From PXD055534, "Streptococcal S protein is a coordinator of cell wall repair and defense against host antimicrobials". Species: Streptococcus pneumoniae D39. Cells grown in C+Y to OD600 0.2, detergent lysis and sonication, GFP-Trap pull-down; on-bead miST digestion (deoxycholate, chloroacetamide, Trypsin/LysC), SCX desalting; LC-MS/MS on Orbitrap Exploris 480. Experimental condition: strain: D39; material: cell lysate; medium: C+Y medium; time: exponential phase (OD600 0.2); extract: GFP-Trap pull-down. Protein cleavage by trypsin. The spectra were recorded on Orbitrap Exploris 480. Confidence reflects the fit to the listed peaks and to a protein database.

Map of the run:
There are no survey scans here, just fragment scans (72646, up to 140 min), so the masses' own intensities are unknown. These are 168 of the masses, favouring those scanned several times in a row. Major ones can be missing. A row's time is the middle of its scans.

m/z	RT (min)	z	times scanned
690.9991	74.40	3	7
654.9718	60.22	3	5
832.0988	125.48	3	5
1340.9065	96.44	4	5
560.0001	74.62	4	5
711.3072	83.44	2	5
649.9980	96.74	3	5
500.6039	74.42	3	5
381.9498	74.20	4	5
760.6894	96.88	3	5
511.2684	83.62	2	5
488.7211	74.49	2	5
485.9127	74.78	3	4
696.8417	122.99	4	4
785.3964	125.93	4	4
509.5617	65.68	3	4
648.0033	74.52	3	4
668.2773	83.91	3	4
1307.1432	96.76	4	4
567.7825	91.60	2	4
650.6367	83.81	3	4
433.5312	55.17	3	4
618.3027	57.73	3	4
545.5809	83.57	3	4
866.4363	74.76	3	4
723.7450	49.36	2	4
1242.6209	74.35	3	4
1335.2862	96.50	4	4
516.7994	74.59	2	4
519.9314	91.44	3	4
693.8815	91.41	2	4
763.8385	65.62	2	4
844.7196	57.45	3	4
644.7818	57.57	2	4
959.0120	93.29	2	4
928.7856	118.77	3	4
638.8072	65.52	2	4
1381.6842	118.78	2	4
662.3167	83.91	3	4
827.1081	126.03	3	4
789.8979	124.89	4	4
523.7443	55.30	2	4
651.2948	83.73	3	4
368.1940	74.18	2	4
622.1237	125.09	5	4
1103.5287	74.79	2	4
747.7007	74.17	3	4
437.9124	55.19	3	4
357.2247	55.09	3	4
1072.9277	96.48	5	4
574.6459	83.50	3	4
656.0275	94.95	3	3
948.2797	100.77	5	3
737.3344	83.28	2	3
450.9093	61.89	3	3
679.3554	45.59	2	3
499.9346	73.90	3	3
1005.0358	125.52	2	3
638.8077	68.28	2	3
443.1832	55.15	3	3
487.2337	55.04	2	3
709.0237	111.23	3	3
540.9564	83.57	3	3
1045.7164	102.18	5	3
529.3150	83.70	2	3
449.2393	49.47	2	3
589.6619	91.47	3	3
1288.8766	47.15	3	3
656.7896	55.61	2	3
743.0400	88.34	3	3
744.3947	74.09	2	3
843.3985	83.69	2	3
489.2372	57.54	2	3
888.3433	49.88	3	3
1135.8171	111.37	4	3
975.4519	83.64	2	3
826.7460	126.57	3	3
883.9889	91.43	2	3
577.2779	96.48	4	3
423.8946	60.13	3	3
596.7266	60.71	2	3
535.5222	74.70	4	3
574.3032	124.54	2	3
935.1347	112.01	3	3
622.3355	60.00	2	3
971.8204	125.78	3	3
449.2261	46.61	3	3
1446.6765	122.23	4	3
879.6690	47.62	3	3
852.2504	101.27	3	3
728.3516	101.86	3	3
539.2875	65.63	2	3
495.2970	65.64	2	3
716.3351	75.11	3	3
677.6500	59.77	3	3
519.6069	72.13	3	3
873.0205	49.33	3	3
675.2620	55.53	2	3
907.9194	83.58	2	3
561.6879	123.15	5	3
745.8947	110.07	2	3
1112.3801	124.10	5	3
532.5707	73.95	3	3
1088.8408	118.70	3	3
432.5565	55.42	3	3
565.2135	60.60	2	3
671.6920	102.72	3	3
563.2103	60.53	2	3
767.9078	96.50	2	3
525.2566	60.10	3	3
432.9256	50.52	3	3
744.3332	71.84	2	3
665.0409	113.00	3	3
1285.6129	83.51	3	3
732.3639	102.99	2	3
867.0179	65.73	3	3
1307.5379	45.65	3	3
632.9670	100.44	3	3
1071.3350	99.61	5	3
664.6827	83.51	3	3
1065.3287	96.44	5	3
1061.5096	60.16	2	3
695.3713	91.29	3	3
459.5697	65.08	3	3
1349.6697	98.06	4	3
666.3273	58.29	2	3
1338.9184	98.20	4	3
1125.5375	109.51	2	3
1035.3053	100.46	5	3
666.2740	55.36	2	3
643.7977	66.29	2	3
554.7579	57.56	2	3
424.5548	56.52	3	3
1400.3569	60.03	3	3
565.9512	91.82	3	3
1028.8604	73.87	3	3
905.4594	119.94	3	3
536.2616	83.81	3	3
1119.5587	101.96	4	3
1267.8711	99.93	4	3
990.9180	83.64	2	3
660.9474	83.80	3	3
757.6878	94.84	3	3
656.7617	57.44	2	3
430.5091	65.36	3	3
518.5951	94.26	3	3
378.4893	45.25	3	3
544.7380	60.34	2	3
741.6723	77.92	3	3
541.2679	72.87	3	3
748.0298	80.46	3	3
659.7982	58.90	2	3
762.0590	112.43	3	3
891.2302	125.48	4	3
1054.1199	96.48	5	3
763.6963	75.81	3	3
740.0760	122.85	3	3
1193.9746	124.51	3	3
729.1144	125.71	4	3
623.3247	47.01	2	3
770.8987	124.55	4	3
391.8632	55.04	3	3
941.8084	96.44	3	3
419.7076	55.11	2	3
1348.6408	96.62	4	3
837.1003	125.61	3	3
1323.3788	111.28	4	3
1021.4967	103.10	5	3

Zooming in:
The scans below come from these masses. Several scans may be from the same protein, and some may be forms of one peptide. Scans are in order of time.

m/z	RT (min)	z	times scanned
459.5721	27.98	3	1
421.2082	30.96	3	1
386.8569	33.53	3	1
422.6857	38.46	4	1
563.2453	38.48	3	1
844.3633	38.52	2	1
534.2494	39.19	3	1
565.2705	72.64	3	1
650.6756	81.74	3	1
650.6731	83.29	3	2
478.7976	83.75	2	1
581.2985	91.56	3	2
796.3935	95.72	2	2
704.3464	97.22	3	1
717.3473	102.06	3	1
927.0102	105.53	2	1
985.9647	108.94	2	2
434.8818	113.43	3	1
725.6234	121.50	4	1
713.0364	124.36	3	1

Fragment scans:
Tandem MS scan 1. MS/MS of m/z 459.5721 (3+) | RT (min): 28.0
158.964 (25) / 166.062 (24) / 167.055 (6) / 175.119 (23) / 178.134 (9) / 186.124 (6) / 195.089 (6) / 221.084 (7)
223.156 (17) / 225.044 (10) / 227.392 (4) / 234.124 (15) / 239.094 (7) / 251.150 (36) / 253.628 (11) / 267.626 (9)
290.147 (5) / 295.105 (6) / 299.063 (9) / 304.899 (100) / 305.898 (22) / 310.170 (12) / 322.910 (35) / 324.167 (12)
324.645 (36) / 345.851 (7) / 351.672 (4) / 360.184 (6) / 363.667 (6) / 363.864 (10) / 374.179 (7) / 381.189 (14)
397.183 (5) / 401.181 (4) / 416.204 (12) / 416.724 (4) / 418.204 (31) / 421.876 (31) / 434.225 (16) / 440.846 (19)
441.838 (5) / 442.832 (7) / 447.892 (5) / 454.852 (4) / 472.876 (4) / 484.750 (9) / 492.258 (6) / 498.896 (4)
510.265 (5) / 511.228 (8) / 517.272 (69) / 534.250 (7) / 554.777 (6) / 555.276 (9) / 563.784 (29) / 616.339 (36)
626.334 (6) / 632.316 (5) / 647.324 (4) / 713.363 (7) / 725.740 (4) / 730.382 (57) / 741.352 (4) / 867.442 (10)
Ions assigned: 517.272 (y4); 730.382 (y6); 616.339 (y5); 251.150 (b2); 421.876 (y11³⁺); 418.204 (y3); 563.784 (y10²⁺); 175.119 (y1); 223.156 (a2); 434.225 (y7²⁺); 381.189 (b7²⁺); 324.167 (b6²⁺); 867.442 (y7); 484.750 (y8²⁺); 555.276 (y10-NH3²⁺); 713.363 (y6-NH3); 554.777 (y10-H2O²⁺); 195.089 (HG internal); 492.258 (b5-H2O); 632.316 (y11²⁺); 510.265 (b5); 397.183 (HGTT internal); 290.147 (y2); 401.181 (y3-NH3); 647.324 (b6)
Potential peptides:
1) LHGTTHNVVQDR (0.99)

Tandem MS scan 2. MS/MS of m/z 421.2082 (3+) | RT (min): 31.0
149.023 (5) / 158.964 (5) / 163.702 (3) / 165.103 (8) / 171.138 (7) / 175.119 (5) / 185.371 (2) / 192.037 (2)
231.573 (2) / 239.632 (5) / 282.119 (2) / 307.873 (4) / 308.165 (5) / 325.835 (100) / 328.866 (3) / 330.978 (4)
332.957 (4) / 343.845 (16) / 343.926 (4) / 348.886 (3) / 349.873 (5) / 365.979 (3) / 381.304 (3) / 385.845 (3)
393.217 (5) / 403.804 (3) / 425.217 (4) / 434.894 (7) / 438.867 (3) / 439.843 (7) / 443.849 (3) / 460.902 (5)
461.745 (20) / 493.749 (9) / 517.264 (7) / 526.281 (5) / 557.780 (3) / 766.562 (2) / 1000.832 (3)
Ions assigned: 493.749 (y7²⁺); 393.217 (y6-CH4SO²⁺); 175.119 (y1); 526.281 (b4); 239.632 (y3²⁺); 425.217 (y6²⁺); 557.780 (y8²⁺)
Potential peptides:
1) FQHLEEM[Oxidation]RR (0.90)

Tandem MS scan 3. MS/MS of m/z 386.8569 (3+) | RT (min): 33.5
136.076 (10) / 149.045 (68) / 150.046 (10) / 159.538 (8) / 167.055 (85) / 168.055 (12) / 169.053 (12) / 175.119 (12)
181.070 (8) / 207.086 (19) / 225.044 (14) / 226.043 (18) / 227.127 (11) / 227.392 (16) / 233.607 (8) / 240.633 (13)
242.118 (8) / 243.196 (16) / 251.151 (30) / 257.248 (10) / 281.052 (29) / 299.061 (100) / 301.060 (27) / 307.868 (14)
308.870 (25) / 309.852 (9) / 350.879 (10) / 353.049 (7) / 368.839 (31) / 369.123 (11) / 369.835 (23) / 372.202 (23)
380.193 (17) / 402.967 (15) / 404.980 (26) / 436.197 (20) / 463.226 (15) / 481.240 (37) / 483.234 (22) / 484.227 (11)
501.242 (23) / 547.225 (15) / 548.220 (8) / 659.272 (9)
Ions assigned: 481.240 (b4); 251.151 (b2); 372.202 (y3-CH4SO); 501.242 (y4-CH4SO); 436.197 (y3); 380.193 (b3); 463.226 (b4-H2O); 547.225 (y4-H2O); 175.119 (y1)
Potential peptides:
1) LHETLENM[Oxidation]R (0.98)

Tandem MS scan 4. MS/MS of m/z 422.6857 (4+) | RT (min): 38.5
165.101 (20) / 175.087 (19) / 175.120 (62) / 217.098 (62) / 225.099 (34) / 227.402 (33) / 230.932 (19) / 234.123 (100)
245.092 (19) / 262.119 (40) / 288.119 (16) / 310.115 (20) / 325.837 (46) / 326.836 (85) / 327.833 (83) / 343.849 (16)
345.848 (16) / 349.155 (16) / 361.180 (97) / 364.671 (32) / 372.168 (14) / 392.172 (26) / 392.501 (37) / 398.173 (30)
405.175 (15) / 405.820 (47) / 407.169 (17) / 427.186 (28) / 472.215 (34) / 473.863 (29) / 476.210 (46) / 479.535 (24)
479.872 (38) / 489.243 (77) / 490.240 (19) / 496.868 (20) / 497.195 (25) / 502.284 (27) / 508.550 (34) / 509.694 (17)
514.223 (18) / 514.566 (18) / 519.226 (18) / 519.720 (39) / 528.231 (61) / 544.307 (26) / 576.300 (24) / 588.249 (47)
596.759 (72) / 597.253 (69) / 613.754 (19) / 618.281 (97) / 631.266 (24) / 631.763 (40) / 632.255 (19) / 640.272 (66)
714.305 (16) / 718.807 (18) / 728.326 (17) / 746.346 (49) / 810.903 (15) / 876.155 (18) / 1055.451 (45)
Ions assigned: 234.123 (a2); 618.281 (y5); 361.180 (y3); 489.243 (y4); 596.759 (y10²⁺); 640.272 (y11²⁺); 175.120 (y1); 528.231 (y9²⁺); 746.346 (y6); 588.249 (y10-NH3²⁺); 476.210 (y12³⁺); 1055.451 (y9); 262.119 (b2); 631.763 (y11-NH3²⁺); 519.720 (y9-NH3²⁺); 225.099 (SH internal); 472.215 (y4-NH3); 364.671 (y6-H2O²⁺); 398.173 (y10³⁺); 427.186 (y11³⁺); 631.266 (y11-H2O²⁺); 310.115 (HGD internal); 245.092 (b2-NH3); 514.223 (y13³⁺); 519.226 (y9-H2O²⁺); 728.326 (y6-H2O); 372.168 (FSH internal)
Potential peptides:
1) FNFSHGDHQEQGER (0.99)

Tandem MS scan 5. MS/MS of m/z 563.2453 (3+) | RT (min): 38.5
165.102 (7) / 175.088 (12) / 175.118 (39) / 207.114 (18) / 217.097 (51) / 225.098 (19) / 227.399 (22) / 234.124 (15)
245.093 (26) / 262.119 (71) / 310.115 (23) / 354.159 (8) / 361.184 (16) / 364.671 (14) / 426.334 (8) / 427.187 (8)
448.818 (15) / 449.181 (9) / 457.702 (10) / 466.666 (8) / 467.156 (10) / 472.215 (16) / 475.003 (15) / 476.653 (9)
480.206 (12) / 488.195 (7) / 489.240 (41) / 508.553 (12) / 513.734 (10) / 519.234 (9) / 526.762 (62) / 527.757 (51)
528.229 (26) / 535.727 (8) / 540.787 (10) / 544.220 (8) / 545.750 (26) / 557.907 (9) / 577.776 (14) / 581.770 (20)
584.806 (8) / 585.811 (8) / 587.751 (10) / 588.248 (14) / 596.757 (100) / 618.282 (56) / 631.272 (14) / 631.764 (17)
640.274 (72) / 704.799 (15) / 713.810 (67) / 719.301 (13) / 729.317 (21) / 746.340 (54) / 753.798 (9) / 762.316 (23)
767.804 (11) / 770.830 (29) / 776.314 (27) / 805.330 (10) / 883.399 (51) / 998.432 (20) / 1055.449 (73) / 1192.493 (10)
The same neutral mass as scan 4, at another charge and at about the same time. Recurring here: that scan's y4, y5, y6, y9, y9²⁺, y10²⁺, y11²⁺ and y11³⁺.
Ions assigned: 596.757 (y10²⁺); 1055.449 (y9); 640.274 (y11²⁺); 262.119 (b2); 713.810 (y12²⁺); 618.282 (y5); 746.340 (y6); 883.399 (y7); 489.240 (y4); 175.118 (y1); 770.830 (y13²⁺); 245.093 (b2-NH3); 528.229 (y9²⁺); 310.115 (HGD internal); 762.316 (y13-NH3²⁺); 729.317 (y6-NH3); 998.432 (y8); 225.098 (SH internal); 631.764 (y11-NH3²⁺); 361.184 (y3); 472.215 (y4-NH3); 704.799 (y12-H2O²⁺); 234.124 (a2); 364.671 (y6-H2O²⁺); 588.248 (y10-NH3²⁺); 631.272 (y11-H2O²⁺); 587.751 (y10-H2O²⁺); 1192.493 (y10); 805.330 (b7); 535.727 (b9²⁺); 427.187 (y11³⁺)
Potential peptides:
1) FNFSHGDHQEQGER (0.99)

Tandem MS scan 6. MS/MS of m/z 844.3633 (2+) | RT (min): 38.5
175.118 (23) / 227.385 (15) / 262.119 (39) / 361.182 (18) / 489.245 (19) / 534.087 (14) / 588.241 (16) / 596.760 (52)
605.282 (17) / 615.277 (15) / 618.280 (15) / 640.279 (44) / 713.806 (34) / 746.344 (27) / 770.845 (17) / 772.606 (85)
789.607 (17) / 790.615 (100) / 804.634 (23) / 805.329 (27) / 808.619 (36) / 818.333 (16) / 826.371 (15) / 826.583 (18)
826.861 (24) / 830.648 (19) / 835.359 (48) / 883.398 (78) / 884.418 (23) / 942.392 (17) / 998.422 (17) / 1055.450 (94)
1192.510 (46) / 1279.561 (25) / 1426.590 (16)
Same neutral mass as scan 4, in a different charge state and at about the same time. Recurring here: that scan's y1, y3, y4, y5, y6, y9, y10²⁺ and y11²⁺.
Ions assigned: 1055.450 (y9); 883.398 (y7); 596.760 (y10²⁺); 835.359 (precursor-H2O²⁺); 1192.510 (y10); 640.279 (y11²⁺); 262.119 (b2); 713.806 (y12²⁺); 805.329 (b7); 746.344 (y6); 1279.561 (y11); 175.118 (y1); 489.245 (y4); 361.182 (y3); 998.422 (y8); 942.392 (b8); 770.845 (y13²⁺); 588.241 (y10-NH3²⁺); 1426.590 (y12); 615.277 (b5-H2O); 618.280 (y5)
Potential peptides:
1) FNFSHGDHQEQGER (0.99)

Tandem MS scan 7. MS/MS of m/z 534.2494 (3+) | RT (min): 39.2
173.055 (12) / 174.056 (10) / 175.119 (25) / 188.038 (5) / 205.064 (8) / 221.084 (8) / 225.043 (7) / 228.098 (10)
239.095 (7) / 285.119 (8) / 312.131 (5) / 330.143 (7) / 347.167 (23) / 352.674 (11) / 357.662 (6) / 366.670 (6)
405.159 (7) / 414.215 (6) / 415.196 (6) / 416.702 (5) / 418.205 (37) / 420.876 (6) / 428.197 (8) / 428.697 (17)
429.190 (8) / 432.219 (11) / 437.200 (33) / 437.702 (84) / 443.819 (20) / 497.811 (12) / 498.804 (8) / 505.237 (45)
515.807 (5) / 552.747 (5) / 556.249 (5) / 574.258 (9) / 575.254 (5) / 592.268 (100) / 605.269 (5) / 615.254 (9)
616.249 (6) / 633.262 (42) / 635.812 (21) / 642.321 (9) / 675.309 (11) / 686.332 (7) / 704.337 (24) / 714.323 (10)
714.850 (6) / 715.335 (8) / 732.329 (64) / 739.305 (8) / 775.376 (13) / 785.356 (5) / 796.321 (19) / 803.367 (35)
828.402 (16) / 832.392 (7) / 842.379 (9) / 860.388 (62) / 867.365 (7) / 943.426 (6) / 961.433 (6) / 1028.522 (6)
Ions assigned: 635.812 (y11²⁺); 828.402 (y6); 173.055 (b2); 642.321 (y5); 686.332 (y12²⁺); 1028.522 (y8); 714.850 (y13²⁺)
Potential peptides:
1) GDGTGGQSIWHDKDK (0.90)

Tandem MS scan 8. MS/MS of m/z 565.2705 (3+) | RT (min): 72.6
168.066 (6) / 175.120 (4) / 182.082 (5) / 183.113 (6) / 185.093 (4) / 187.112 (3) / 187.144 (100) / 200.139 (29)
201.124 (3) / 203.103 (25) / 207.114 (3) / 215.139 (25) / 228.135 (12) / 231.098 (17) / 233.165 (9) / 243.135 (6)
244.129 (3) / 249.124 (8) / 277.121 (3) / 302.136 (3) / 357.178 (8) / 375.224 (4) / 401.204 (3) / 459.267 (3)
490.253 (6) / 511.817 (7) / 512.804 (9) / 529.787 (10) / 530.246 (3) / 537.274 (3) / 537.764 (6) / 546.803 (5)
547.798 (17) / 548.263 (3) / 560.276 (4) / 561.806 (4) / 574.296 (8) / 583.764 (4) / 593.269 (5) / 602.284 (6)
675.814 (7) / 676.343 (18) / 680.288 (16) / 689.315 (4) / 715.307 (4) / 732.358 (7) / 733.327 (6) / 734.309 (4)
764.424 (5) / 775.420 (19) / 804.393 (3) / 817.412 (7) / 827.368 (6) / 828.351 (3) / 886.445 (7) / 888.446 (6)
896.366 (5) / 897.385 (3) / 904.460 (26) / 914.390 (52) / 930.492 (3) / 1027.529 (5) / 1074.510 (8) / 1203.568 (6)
Ions assigned: 203.103 (a2); 231.098 (b2); 1074.510 (y9); 732.358 (y12²⁺); 817.412 (y6); 675.814 (y11²⁺); 1203.568 (y10); 602.284 (y10²⁺); 888.446 (y7); 537.764 (y9²⁺); 593.269 (y10-H2O²⁺); 560.276 (y4); 689.315 (y5)
Potential peptides:
1) TELFEGEAKEYSYK (0.99)

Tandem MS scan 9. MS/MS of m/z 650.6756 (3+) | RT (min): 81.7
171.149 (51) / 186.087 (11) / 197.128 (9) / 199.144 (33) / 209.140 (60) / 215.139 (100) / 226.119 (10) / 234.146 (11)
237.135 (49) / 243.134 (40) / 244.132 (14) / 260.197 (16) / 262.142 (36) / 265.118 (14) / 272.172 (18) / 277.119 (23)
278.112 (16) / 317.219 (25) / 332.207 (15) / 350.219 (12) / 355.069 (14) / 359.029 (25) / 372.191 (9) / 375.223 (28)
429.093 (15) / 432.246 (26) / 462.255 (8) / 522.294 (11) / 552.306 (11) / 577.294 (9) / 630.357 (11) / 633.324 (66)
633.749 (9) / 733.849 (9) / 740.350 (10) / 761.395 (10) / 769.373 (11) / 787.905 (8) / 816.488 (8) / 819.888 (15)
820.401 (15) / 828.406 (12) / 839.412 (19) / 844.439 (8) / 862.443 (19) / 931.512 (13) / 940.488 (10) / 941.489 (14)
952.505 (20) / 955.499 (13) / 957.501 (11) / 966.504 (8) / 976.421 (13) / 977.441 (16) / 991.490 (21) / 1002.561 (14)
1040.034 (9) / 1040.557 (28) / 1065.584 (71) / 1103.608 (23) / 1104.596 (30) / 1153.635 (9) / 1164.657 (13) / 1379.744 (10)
Ions assigned: 171.149 (a2); 199.144 (b2); 991.490 (y8); 862.443 (y7); 272.172 (y2); 819.888 (y14²⁺); 769.373 (y13²⁺); 630.357 (y5); 761.395 (y6); 733.849 (y12²⁺); 372.191 (y6-H2O²⁺); 844.439 (y7-H2O)
Potential peptides:
1) VVITATNM[Oxidation]LETMTEKPR (0.99)

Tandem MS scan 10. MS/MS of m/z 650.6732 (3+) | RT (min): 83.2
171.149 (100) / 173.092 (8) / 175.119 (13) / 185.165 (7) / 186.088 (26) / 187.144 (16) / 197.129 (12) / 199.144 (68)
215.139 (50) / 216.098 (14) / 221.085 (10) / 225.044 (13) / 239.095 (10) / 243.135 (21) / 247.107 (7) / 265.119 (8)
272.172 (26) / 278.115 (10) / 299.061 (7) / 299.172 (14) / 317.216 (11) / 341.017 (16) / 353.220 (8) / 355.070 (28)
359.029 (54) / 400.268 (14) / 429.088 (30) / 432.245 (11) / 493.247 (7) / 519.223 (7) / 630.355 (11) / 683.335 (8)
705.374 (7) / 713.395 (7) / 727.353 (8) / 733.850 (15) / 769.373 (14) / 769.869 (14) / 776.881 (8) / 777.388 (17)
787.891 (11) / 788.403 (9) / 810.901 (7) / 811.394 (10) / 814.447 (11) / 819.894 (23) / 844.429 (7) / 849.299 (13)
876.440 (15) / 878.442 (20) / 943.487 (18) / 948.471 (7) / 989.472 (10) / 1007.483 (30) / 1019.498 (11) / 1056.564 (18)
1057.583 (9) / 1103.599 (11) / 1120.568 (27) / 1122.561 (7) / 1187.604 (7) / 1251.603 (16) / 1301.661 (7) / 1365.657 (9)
Same precursor as scan 9. A modification may sit on another residue here, which would move the fragments between the two sites. The peaks in common include that scan's b2, y2, y5, y12²⁺, y13²⁺ and y14²⁺.
Ions assigned: 171.149 (a2); 199.144 (b2); 215.139 (IT internal); 1007.483 (y8); 1120.568 (y9); 272.172 (y2); 819.894 (y14²⁺); 243.135 (LE internal); 878.442 (y7); 1056.564 (y9-CH4SO); 943.487 (y8-CH4SO); 777.388 (y6); 1251.603 (y10); 187.144 (IT-CO internal); 733.850 (y12²⁺); 876.440 (y15²⁺); 769.869 (y13²⁺ M+1); 216.098 (TN internal); 400.268 (y3); 769.373 (y13²⁺); 175.119 (y1); 197.129 (IT-H2O internal); 630.355 (y5); 814.447 (y7-CH4SO); 787.891 (y14-CH4SO²⁺); 989.472 (y8-H2O); 811.394 (y14-NH3²⁺); 1365.657 (y11); 173.092 (TA internal); 683.335 (y11²⁺); 1187.604 (y10-CH4SO); 810.901 (y14-H2O²⁺); 713.395 (y6-CH4SO); 1301.661 (y11-CH4SO)
Potential peptides:
1) VVITATNMLETM[Oxidation]TEKPR (0.99)

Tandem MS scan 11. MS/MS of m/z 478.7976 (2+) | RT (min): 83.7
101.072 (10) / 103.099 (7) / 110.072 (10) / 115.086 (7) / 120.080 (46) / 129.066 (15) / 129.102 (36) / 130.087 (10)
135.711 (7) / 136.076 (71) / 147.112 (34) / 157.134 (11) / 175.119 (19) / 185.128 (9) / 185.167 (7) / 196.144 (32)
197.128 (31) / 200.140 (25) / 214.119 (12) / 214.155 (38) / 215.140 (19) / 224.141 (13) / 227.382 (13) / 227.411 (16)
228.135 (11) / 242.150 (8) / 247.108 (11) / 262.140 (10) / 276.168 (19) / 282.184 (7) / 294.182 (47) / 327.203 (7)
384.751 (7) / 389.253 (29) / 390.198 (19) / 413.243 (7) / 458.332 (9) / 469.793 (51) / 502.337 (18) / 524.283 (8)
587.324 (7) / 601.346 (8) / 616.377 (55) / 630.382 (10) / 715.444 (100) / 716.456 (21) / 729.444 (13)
Ions assigned: 715.444 (y6); 616.377 (y5); 469.793 (precursor-H2O²⁺); 214.155 (a2); 389.253 (y3); 175.119 (y1); 276.168 (y2); 502.337 (y4); 224.141 (b2-H2O); 101.072 (a1); 242.150 (b2); 327.203 (IVN internal)
Potential peptides:
1) QIVNILTR (0.98)

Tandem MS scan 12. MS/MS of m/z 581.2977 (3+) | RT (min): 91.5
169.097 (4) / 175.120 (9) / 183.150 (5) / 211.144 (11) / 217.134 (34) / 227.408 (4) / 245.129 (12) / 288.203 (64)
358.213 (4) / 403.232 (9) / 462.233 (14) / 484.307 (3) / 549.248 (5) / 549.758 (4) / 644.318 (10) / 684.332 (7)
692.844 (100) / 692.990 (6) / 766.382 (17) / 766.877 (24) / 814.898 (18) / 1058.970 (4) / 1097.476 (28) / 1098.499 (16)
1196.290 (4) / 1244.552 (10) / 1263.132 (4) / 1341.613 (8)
Ions assigned: 692.844 (y12²⁺); 288.203 (y2); 217.134 (PF-CO internal); 766.877 (y13²⁺ M+1); 814.898 (y14²⁺); 766.382 (y13²⁺); 462.233 (y12³⁺); 245.129 (PF internal); 211.144 (b2); 644.318 (y11²⁺); 175.120 (y1); 403.232 (y3); 684.332 (y12-NH3²⁺); 183.150 (a2); 169.097 (PA internal); 358.213 (b3)
Potential peptides:
1) IPFPALAERDNDDIR (0.99)

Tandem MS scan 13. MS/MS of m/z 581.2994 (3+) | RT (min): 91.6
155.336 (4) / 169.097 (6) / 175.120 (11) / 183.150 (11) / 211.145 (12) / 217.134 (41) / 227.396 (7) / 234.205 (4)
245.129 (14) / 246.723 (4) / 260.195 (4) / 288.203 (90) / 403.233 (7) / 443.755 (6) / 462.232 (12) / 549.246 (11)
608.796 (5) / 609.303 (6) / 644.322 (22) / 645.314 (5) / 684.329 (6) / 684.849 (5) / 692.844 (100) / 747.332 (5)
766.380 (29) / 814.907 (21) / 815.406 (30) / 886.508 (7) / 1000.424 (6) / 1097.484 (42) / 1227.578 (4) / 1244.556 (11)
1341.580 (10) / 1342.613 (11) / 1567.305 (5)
Same precursor as scan 12 and at about the same time. The peaks in common include scan 12's y1, y2, y3, y11²⁺, y12²⁺, y12³⁺, y13²⁺ and y14²⁺.
Ions assigned: 692.844 (y12²⁺); 288.203 (y2); 217.134 (PF-CO internal); 815.406 (y14²⁺ M+1); 766.380 (y13²⁺); 644.322 (y11²⁺); 814.907 (y14²⁺); 245.129 (PF internal); 462.232 (y12³⁺); 211.145 (b2); 183.150 (a2); 175.120 (y1); 403.233 (y3); 609.303 (y10²⁺ M+1); 169.097 (PA internal); 684.329 (y12-NH3²⁺); 608.796 (y10²⁺); 747.332 (y6)
Potential peptides:
1) IPFPALAERDNDDIR (0.99)

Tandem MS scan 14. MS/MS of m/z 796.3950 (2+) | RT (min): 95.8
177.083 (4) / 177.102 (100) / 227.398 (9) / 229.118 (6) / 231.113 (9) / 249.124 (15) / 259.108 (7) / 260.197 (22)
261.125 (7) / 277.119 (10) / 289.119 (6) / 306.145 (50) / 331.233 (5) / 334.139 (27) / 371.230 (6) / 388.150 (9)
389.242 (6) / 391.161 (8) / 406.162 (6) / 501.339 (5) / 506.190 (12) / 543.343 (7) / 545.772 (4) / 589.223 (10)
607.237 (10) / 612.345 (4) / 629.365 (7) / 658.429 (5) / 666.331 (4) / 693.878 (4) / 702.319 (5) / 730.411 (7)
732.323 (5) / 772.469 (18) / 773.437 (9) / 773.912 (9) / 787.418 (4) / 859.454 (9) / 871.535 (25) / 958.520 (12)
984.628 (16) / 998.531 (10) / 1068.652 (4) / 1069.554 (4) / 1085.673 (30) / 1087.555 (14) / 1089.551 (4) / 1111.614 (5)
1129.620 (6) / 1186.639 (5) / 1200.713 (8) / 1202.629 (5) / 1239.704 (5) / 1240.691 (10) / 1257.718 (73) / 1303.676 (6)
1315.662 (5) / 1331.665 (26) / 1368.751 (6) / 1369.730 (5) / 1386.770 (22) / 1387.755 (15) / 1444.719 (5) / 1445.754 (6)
Ions assigned: 249.124 (a2); 1087.555 (y10); 958.520 (y9); 277.119 (b2); 859.454 (y8); 388.150 (b3-H2O); 730.411 (y7); 259.108 (b2-H2O); 406.162 (b3); 331.233 (y3); 1186.639 (y11); 1315.662 (y12); 1444.719 (y13-H2O); 501.339 (y5); 1069.554 (y10-H2O)
Potential peptides:
1) EFEVEVENDGIIAK (0.98)

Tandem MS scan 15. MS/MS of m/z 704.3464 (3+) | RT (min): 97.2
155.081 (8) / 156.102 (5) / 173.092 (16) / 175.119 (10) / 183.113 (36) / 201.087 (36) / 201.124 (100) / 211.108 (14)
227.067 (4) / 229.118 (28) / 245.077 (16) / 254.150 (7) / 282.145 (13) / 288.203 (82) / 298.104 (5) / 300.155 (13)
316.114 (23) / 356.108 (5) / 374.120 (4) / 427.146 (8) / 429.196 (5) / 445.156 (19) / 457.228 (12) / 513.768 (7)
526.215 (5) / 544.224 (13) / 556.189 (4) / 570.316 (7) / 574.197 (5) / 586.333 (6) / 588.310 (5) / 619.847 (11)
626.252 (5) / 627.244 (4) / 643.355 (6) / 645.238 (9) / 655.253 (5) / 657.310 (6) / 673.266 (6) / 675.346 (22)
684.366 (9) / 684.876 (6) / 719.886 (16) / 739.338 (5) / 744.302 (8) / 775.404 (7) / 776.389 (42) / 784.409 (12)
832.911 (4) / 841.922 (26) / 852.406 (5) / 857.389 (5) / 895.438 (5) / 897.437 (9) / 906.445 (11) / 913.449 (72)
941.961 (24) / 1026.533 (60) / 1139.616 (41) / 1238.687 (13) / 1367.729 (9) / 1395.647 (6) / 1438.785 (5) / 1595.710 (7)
Ions assigned: 201.124 (a2); 288.203 (y2); 913.449 (y8); 1026.533 (y9); 776.389 (y7); 1139.616 (y10); 201.087 (AE internal); 229.118 (b2); 841.922 (y15²⁺); 941.961 (y17²⁺); 316.114 (AED internal); 675.346 (y6); 445.156 (AEDE internal); 173.092 (AE-CO internal); 245.077 (ED internal); 719.886 (y13²⁺); 211.108 (b2-H2O); 1238.687 (y11); 300.155 (b3); 282.145 (b3-H2O); 544.224 (b5); 457.228 (y8²⁺); 784.409 (y14²⁺); 906.445 (y16²⁺); 619.847 (y11²⁺); 175.119 (y1); 684.366 (y12²⁺); 1367.729 (y12); 897.437 (y16-H2O²⁺); 744.302 (b7); 513.768 (y9²⁺); 570.316 (y10²⁺); 775.404 (y14-H2O²⁺); 673.266 (b6); 526.215 (b5-H2O); 356.108 (EDE-H2O internal); 655.253 (b6-H2O); 895.438 (y8-H2O); 429.196 (b4); 588.310 (y5); 298.104 (AED-H2O internal); 227.067 (ED-H2O internal); 832.911 (y15-H2O²⁺); 374.120 (EDE internal)
Potential peptides:
1) EVAEDEAEVILHTSQGDIR (0.99)

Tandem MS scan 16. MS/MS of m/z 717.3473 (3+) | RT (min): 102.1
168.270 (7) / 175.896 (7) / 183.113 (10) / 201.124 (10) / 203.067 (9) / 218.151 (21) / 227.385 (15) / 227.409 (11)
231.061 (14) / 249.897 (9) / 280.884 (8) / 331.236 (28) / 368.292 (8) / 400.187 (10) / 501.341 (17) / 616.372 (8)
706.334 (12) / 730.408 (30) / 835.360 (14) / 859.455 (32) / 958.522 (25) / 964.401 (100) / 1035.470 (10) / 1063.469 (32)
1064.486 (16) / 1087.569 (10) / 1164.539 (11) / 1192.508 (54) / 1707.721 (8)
Relative to scan 14, the neutral mass is about 558.24 Da heavier. The peaks in common include that scan's y3, y5, y7, y8, y9 and y10. Moved by the same mass: that scan's b2 to 835.360 (b7 here), b3 to 964.401 (b8 here).
Ions assigned: 964.401 (b8); 1192.508 (b10); 1063.469 (b9); 859.455 (y8); 730.408 (y7); 331.236 (y3); 958.522 (y9); 218.151 (y2); 501.341 (y5); 231.061 (b2); 835.360 (b7); 201.124 (y2-NH3); 1087.569 (y10); 1035.470 (a9); 203.067 (a2); 616.372 (y6)
Potential peptides:
1) DDATREFEVEVENDGIIAK (0.99)

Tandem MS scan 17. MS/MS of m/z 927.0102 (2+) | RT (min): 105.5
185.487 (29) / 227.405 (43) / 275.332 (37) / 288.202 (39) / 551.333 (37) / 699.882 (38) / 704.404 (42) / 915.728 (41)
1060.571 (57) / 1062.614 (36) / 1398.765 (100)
Ions assigned: 1398.765 (y13); 1060.571 (y10); 704.404 (y6); 288.202 (y2); 699.882 (y13²⁺)
Potential peptides:
1) IVGGQPLQGAEVLSTDLR (0.60)

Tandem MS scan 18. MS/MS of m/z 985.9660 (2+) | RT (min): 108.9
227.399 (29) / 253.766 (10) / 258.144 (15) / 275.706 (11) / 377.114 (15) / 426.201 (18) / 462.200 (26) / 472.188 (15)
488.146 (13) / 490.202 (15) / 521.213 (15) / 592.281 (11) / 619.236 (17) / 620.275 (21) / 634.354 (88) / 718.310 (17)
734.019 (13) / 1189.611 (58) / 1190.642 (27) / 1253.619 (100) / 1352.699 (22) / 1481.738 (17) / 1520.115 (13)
Ions assigned: 1253.619 (y10); 634.354 (y5); 462.200 (a5); 1352.699 (y11); 620.275 (PFEM[Oxidation]V internal); 426.201 (b5-CH4SO); 619.236 (b6); 1481.738 (y12); 718.310 (b7); 377.114 (b4); 258.144 (y2-NH3); 490.202 (b5); 472.188 (b5-H2O)
Potential peptides:
1) GDM[Oxidation]GIEVPFEM[Oxidation]VPVYQK (0.90)

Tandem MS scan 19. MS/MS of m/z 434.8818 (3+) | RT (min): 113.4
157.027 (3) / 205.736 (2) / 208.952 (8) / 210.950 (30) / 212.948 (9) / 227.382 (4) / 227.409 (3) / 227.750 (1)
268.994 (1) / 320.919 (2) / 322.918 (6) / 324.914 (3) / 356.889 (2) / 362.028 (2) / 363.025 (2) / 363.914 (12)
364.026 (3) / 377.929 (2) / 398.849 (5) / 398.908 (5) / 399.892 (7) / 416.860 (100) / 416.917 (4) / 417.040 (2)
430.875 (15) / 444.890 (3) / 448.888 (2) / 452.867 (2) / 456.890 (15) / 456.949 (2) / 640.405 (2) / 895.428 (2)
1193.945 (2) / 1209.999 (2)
Ions assigned: nothing assigned
Potential peptides: unknown

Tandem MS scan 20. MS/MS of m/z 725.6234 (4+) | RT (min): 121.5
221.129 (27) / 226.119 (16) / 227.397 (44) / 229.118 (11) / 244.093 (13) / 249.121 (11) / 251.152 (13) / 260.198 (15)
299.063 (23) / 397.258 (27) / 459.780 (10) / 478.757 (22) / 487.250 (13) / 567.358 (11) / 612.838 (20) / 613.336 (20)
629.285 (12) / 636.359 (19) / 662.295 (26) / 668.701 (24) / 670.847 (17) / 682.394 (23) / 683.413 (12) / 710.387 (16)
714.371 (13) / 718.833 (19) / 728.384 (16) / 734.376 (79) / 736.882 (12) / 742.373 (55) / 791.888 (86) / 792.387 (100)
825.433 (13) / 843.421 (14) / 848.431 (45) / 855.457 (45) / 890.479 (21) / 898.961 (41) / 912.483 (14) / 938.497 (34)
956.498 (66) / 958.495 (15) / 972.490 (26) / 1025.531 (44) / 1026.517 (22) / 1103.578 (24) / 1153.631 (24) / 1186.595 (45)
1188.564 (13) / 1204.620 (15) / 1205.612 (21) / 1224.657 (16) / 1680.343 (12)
Ions assigned: 792.387 (y15²⁺ M+1); 791.888 (y15²⁺); 734.376 (y14²⁺); 956.498 (b8); 742.373 (b6); 855.457 (b7); 1186.595 (b10-H2O); 848.431 (y16²⁺); 1025.531 (y9); 898.961 (y17²⁺); 938.497 (b8-H2O); 397.258 (y3); 972.490 (y18²⁺); 1103.578 (b9); 1153.631 (y10); 682.394 (y6); 478.757 (b8²⁺); 613.336 (b5); 612.838 (y11²⁺); 1224.657 (y11); 260.198 (y2); 1204.620 (b10); 251.152 (HI internal); 244.093 (DGA internal); 567.358 (y5); 229.118 (b2)
Potential peptides:
1) LDLRDEITFTIDGADAKDLDDAVHIK (0.99)

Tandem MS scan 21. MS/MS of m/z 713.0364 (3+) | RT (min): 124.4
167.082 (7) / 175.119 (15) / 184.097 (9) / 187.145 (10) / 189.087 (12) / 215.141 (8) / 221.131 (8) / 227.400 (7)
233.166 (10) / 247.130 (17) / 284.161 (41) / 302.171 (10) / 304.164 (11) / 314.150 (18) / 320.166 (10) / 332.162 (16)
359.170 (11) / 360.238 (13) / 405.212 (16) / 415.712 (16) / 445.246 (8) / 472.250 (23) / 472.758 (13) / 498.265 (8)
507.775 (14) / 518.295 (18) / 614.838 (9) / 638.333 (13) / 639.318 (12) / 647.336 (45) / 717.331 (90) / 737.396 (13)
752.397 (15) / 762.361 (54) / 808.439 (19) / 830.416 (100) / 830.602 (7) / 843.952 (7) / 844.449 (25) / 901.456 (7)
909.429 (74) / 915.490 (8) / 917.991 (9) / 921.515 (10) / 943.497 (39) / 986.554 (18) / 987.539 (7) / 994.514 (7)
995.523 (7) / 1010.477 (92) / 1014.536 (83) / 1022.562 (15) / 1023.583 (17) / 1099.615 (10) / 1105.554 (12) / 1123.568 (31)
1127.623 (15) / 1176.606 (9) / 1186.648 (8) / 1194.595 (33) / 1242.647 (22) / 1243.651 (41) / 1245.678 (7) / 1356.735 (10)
Ions assigned: 830.416 (b7); 1010.477 (y8); 717.331 (b6); 1014.536 (b9); 909.429 (y7); 762.361 (y6); 647.336 (y5); 943.497 (b8); 1194.595 (y10); 1123.568 (y9); 472.250 (b8²⁺); 518.295 (y4); 415.712 (b7²⁺); 405.212 (y3); 175.119 (y1); 1127.623 (b10); 507.775 (b9²⁺); 1105.554 (y9-H2O); 359.170 (b6²⁺); 304.164 (y2); 320.166 (b2); 187.145 (LT-CO internal); 614.838 (b11²⁺); 1176.606 (y10-H2O); 215.141 (LT internal)
Potential peptides:
1) YRPNADILALTFDELTER (0.99)

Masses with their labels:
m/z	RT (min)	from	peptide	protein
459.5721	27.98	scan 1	LHGTTHNVVQDR	murA1
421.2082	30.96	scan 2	FQHLEEM[Oxidation]RR	murA1
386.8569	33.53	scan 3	LHETLENM[Oxidation]R	rnr
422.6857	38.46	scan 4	FNFSHGDHQEQGER	pyk
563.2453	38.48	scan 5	FNFSHGDHQEQGER	pyk
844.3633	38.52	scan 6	FNFSHGDHQEQGER	pyk
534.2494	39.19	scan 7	GDGTGGQSIWHDKDK	Peptidyl-prolyl cis-trans isomerase (A0A0H2ZR80)
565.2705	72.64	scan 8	TELFEGEAKEYSYK	pyk
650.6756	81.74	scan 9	VVITATNM[Oxidation]LETMTEKPR	pyk
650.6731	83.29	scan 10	VVITATNMLETM[Oxidation]TEKPR	pyk
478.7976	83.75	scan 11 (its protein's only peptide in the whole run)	QIVNILTR	ccrZ (rests on one peptide)
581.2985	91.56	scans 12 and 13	IPFPALAERDNDDIR	pyk
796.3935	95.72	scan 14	EFEVEVENDGIIAK	pyk
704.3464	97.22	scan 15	EVAEDEAEVILHTSQGDIR	Peptidyl-prolyl cis-trans isomerase (A0A0H2ZR80)
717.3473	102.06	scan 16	DDATREFEVEVENDGIIAK	pyk
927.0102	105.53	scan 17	IVGGQPLQGAEVLSTDLR (uncertain)	murA1, if the peptide is right
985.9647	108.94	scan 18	GDM[Oxidation]GIEVPFEM[Oxidation]VPVYQK	pyk
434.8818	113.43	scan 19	unlabelled	-
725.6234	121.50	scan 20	LDLRDEITFTIDGADAKDLDDAVHIK	rnr
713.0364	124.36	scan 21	YRPNADILALTFDELTER	pyk

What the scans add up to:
- Scans 1 and 2: 2 peptides of UDP-N-acetylglucosamine 1-carboxyvinyltransferase 1 (murA1, Q97NQ4). These scans cover residues 225-236 and 336-344 of its 427 residues. Scan 17 may belong here too.
- Scans 3 and 20: 2 peptides of Ribonuclease R (rnr, A0A0H2ZNQ5). These scans cover residues 251-276 and 403-411 of its 784 residues.
- Scans 4, 5, 6, 8, 9, 10, 12, 13, 14, 16, 18 and 21: 8 peptides of Pyruvate kinase (pyk, A0A0H2ZQE0). These scans cover residues 55-68, 96-109, 164-182, 193-207, 273-289, 301-317 and 419-436 of its 501 residues.
- Scans 7 and 15: 2 peptides of Peptidyl-prolyl cis-trans isomerase (SPD_0672, A0A0H2ZR80). These scans cover residues 68-86 and 131-145 of its 267 residues.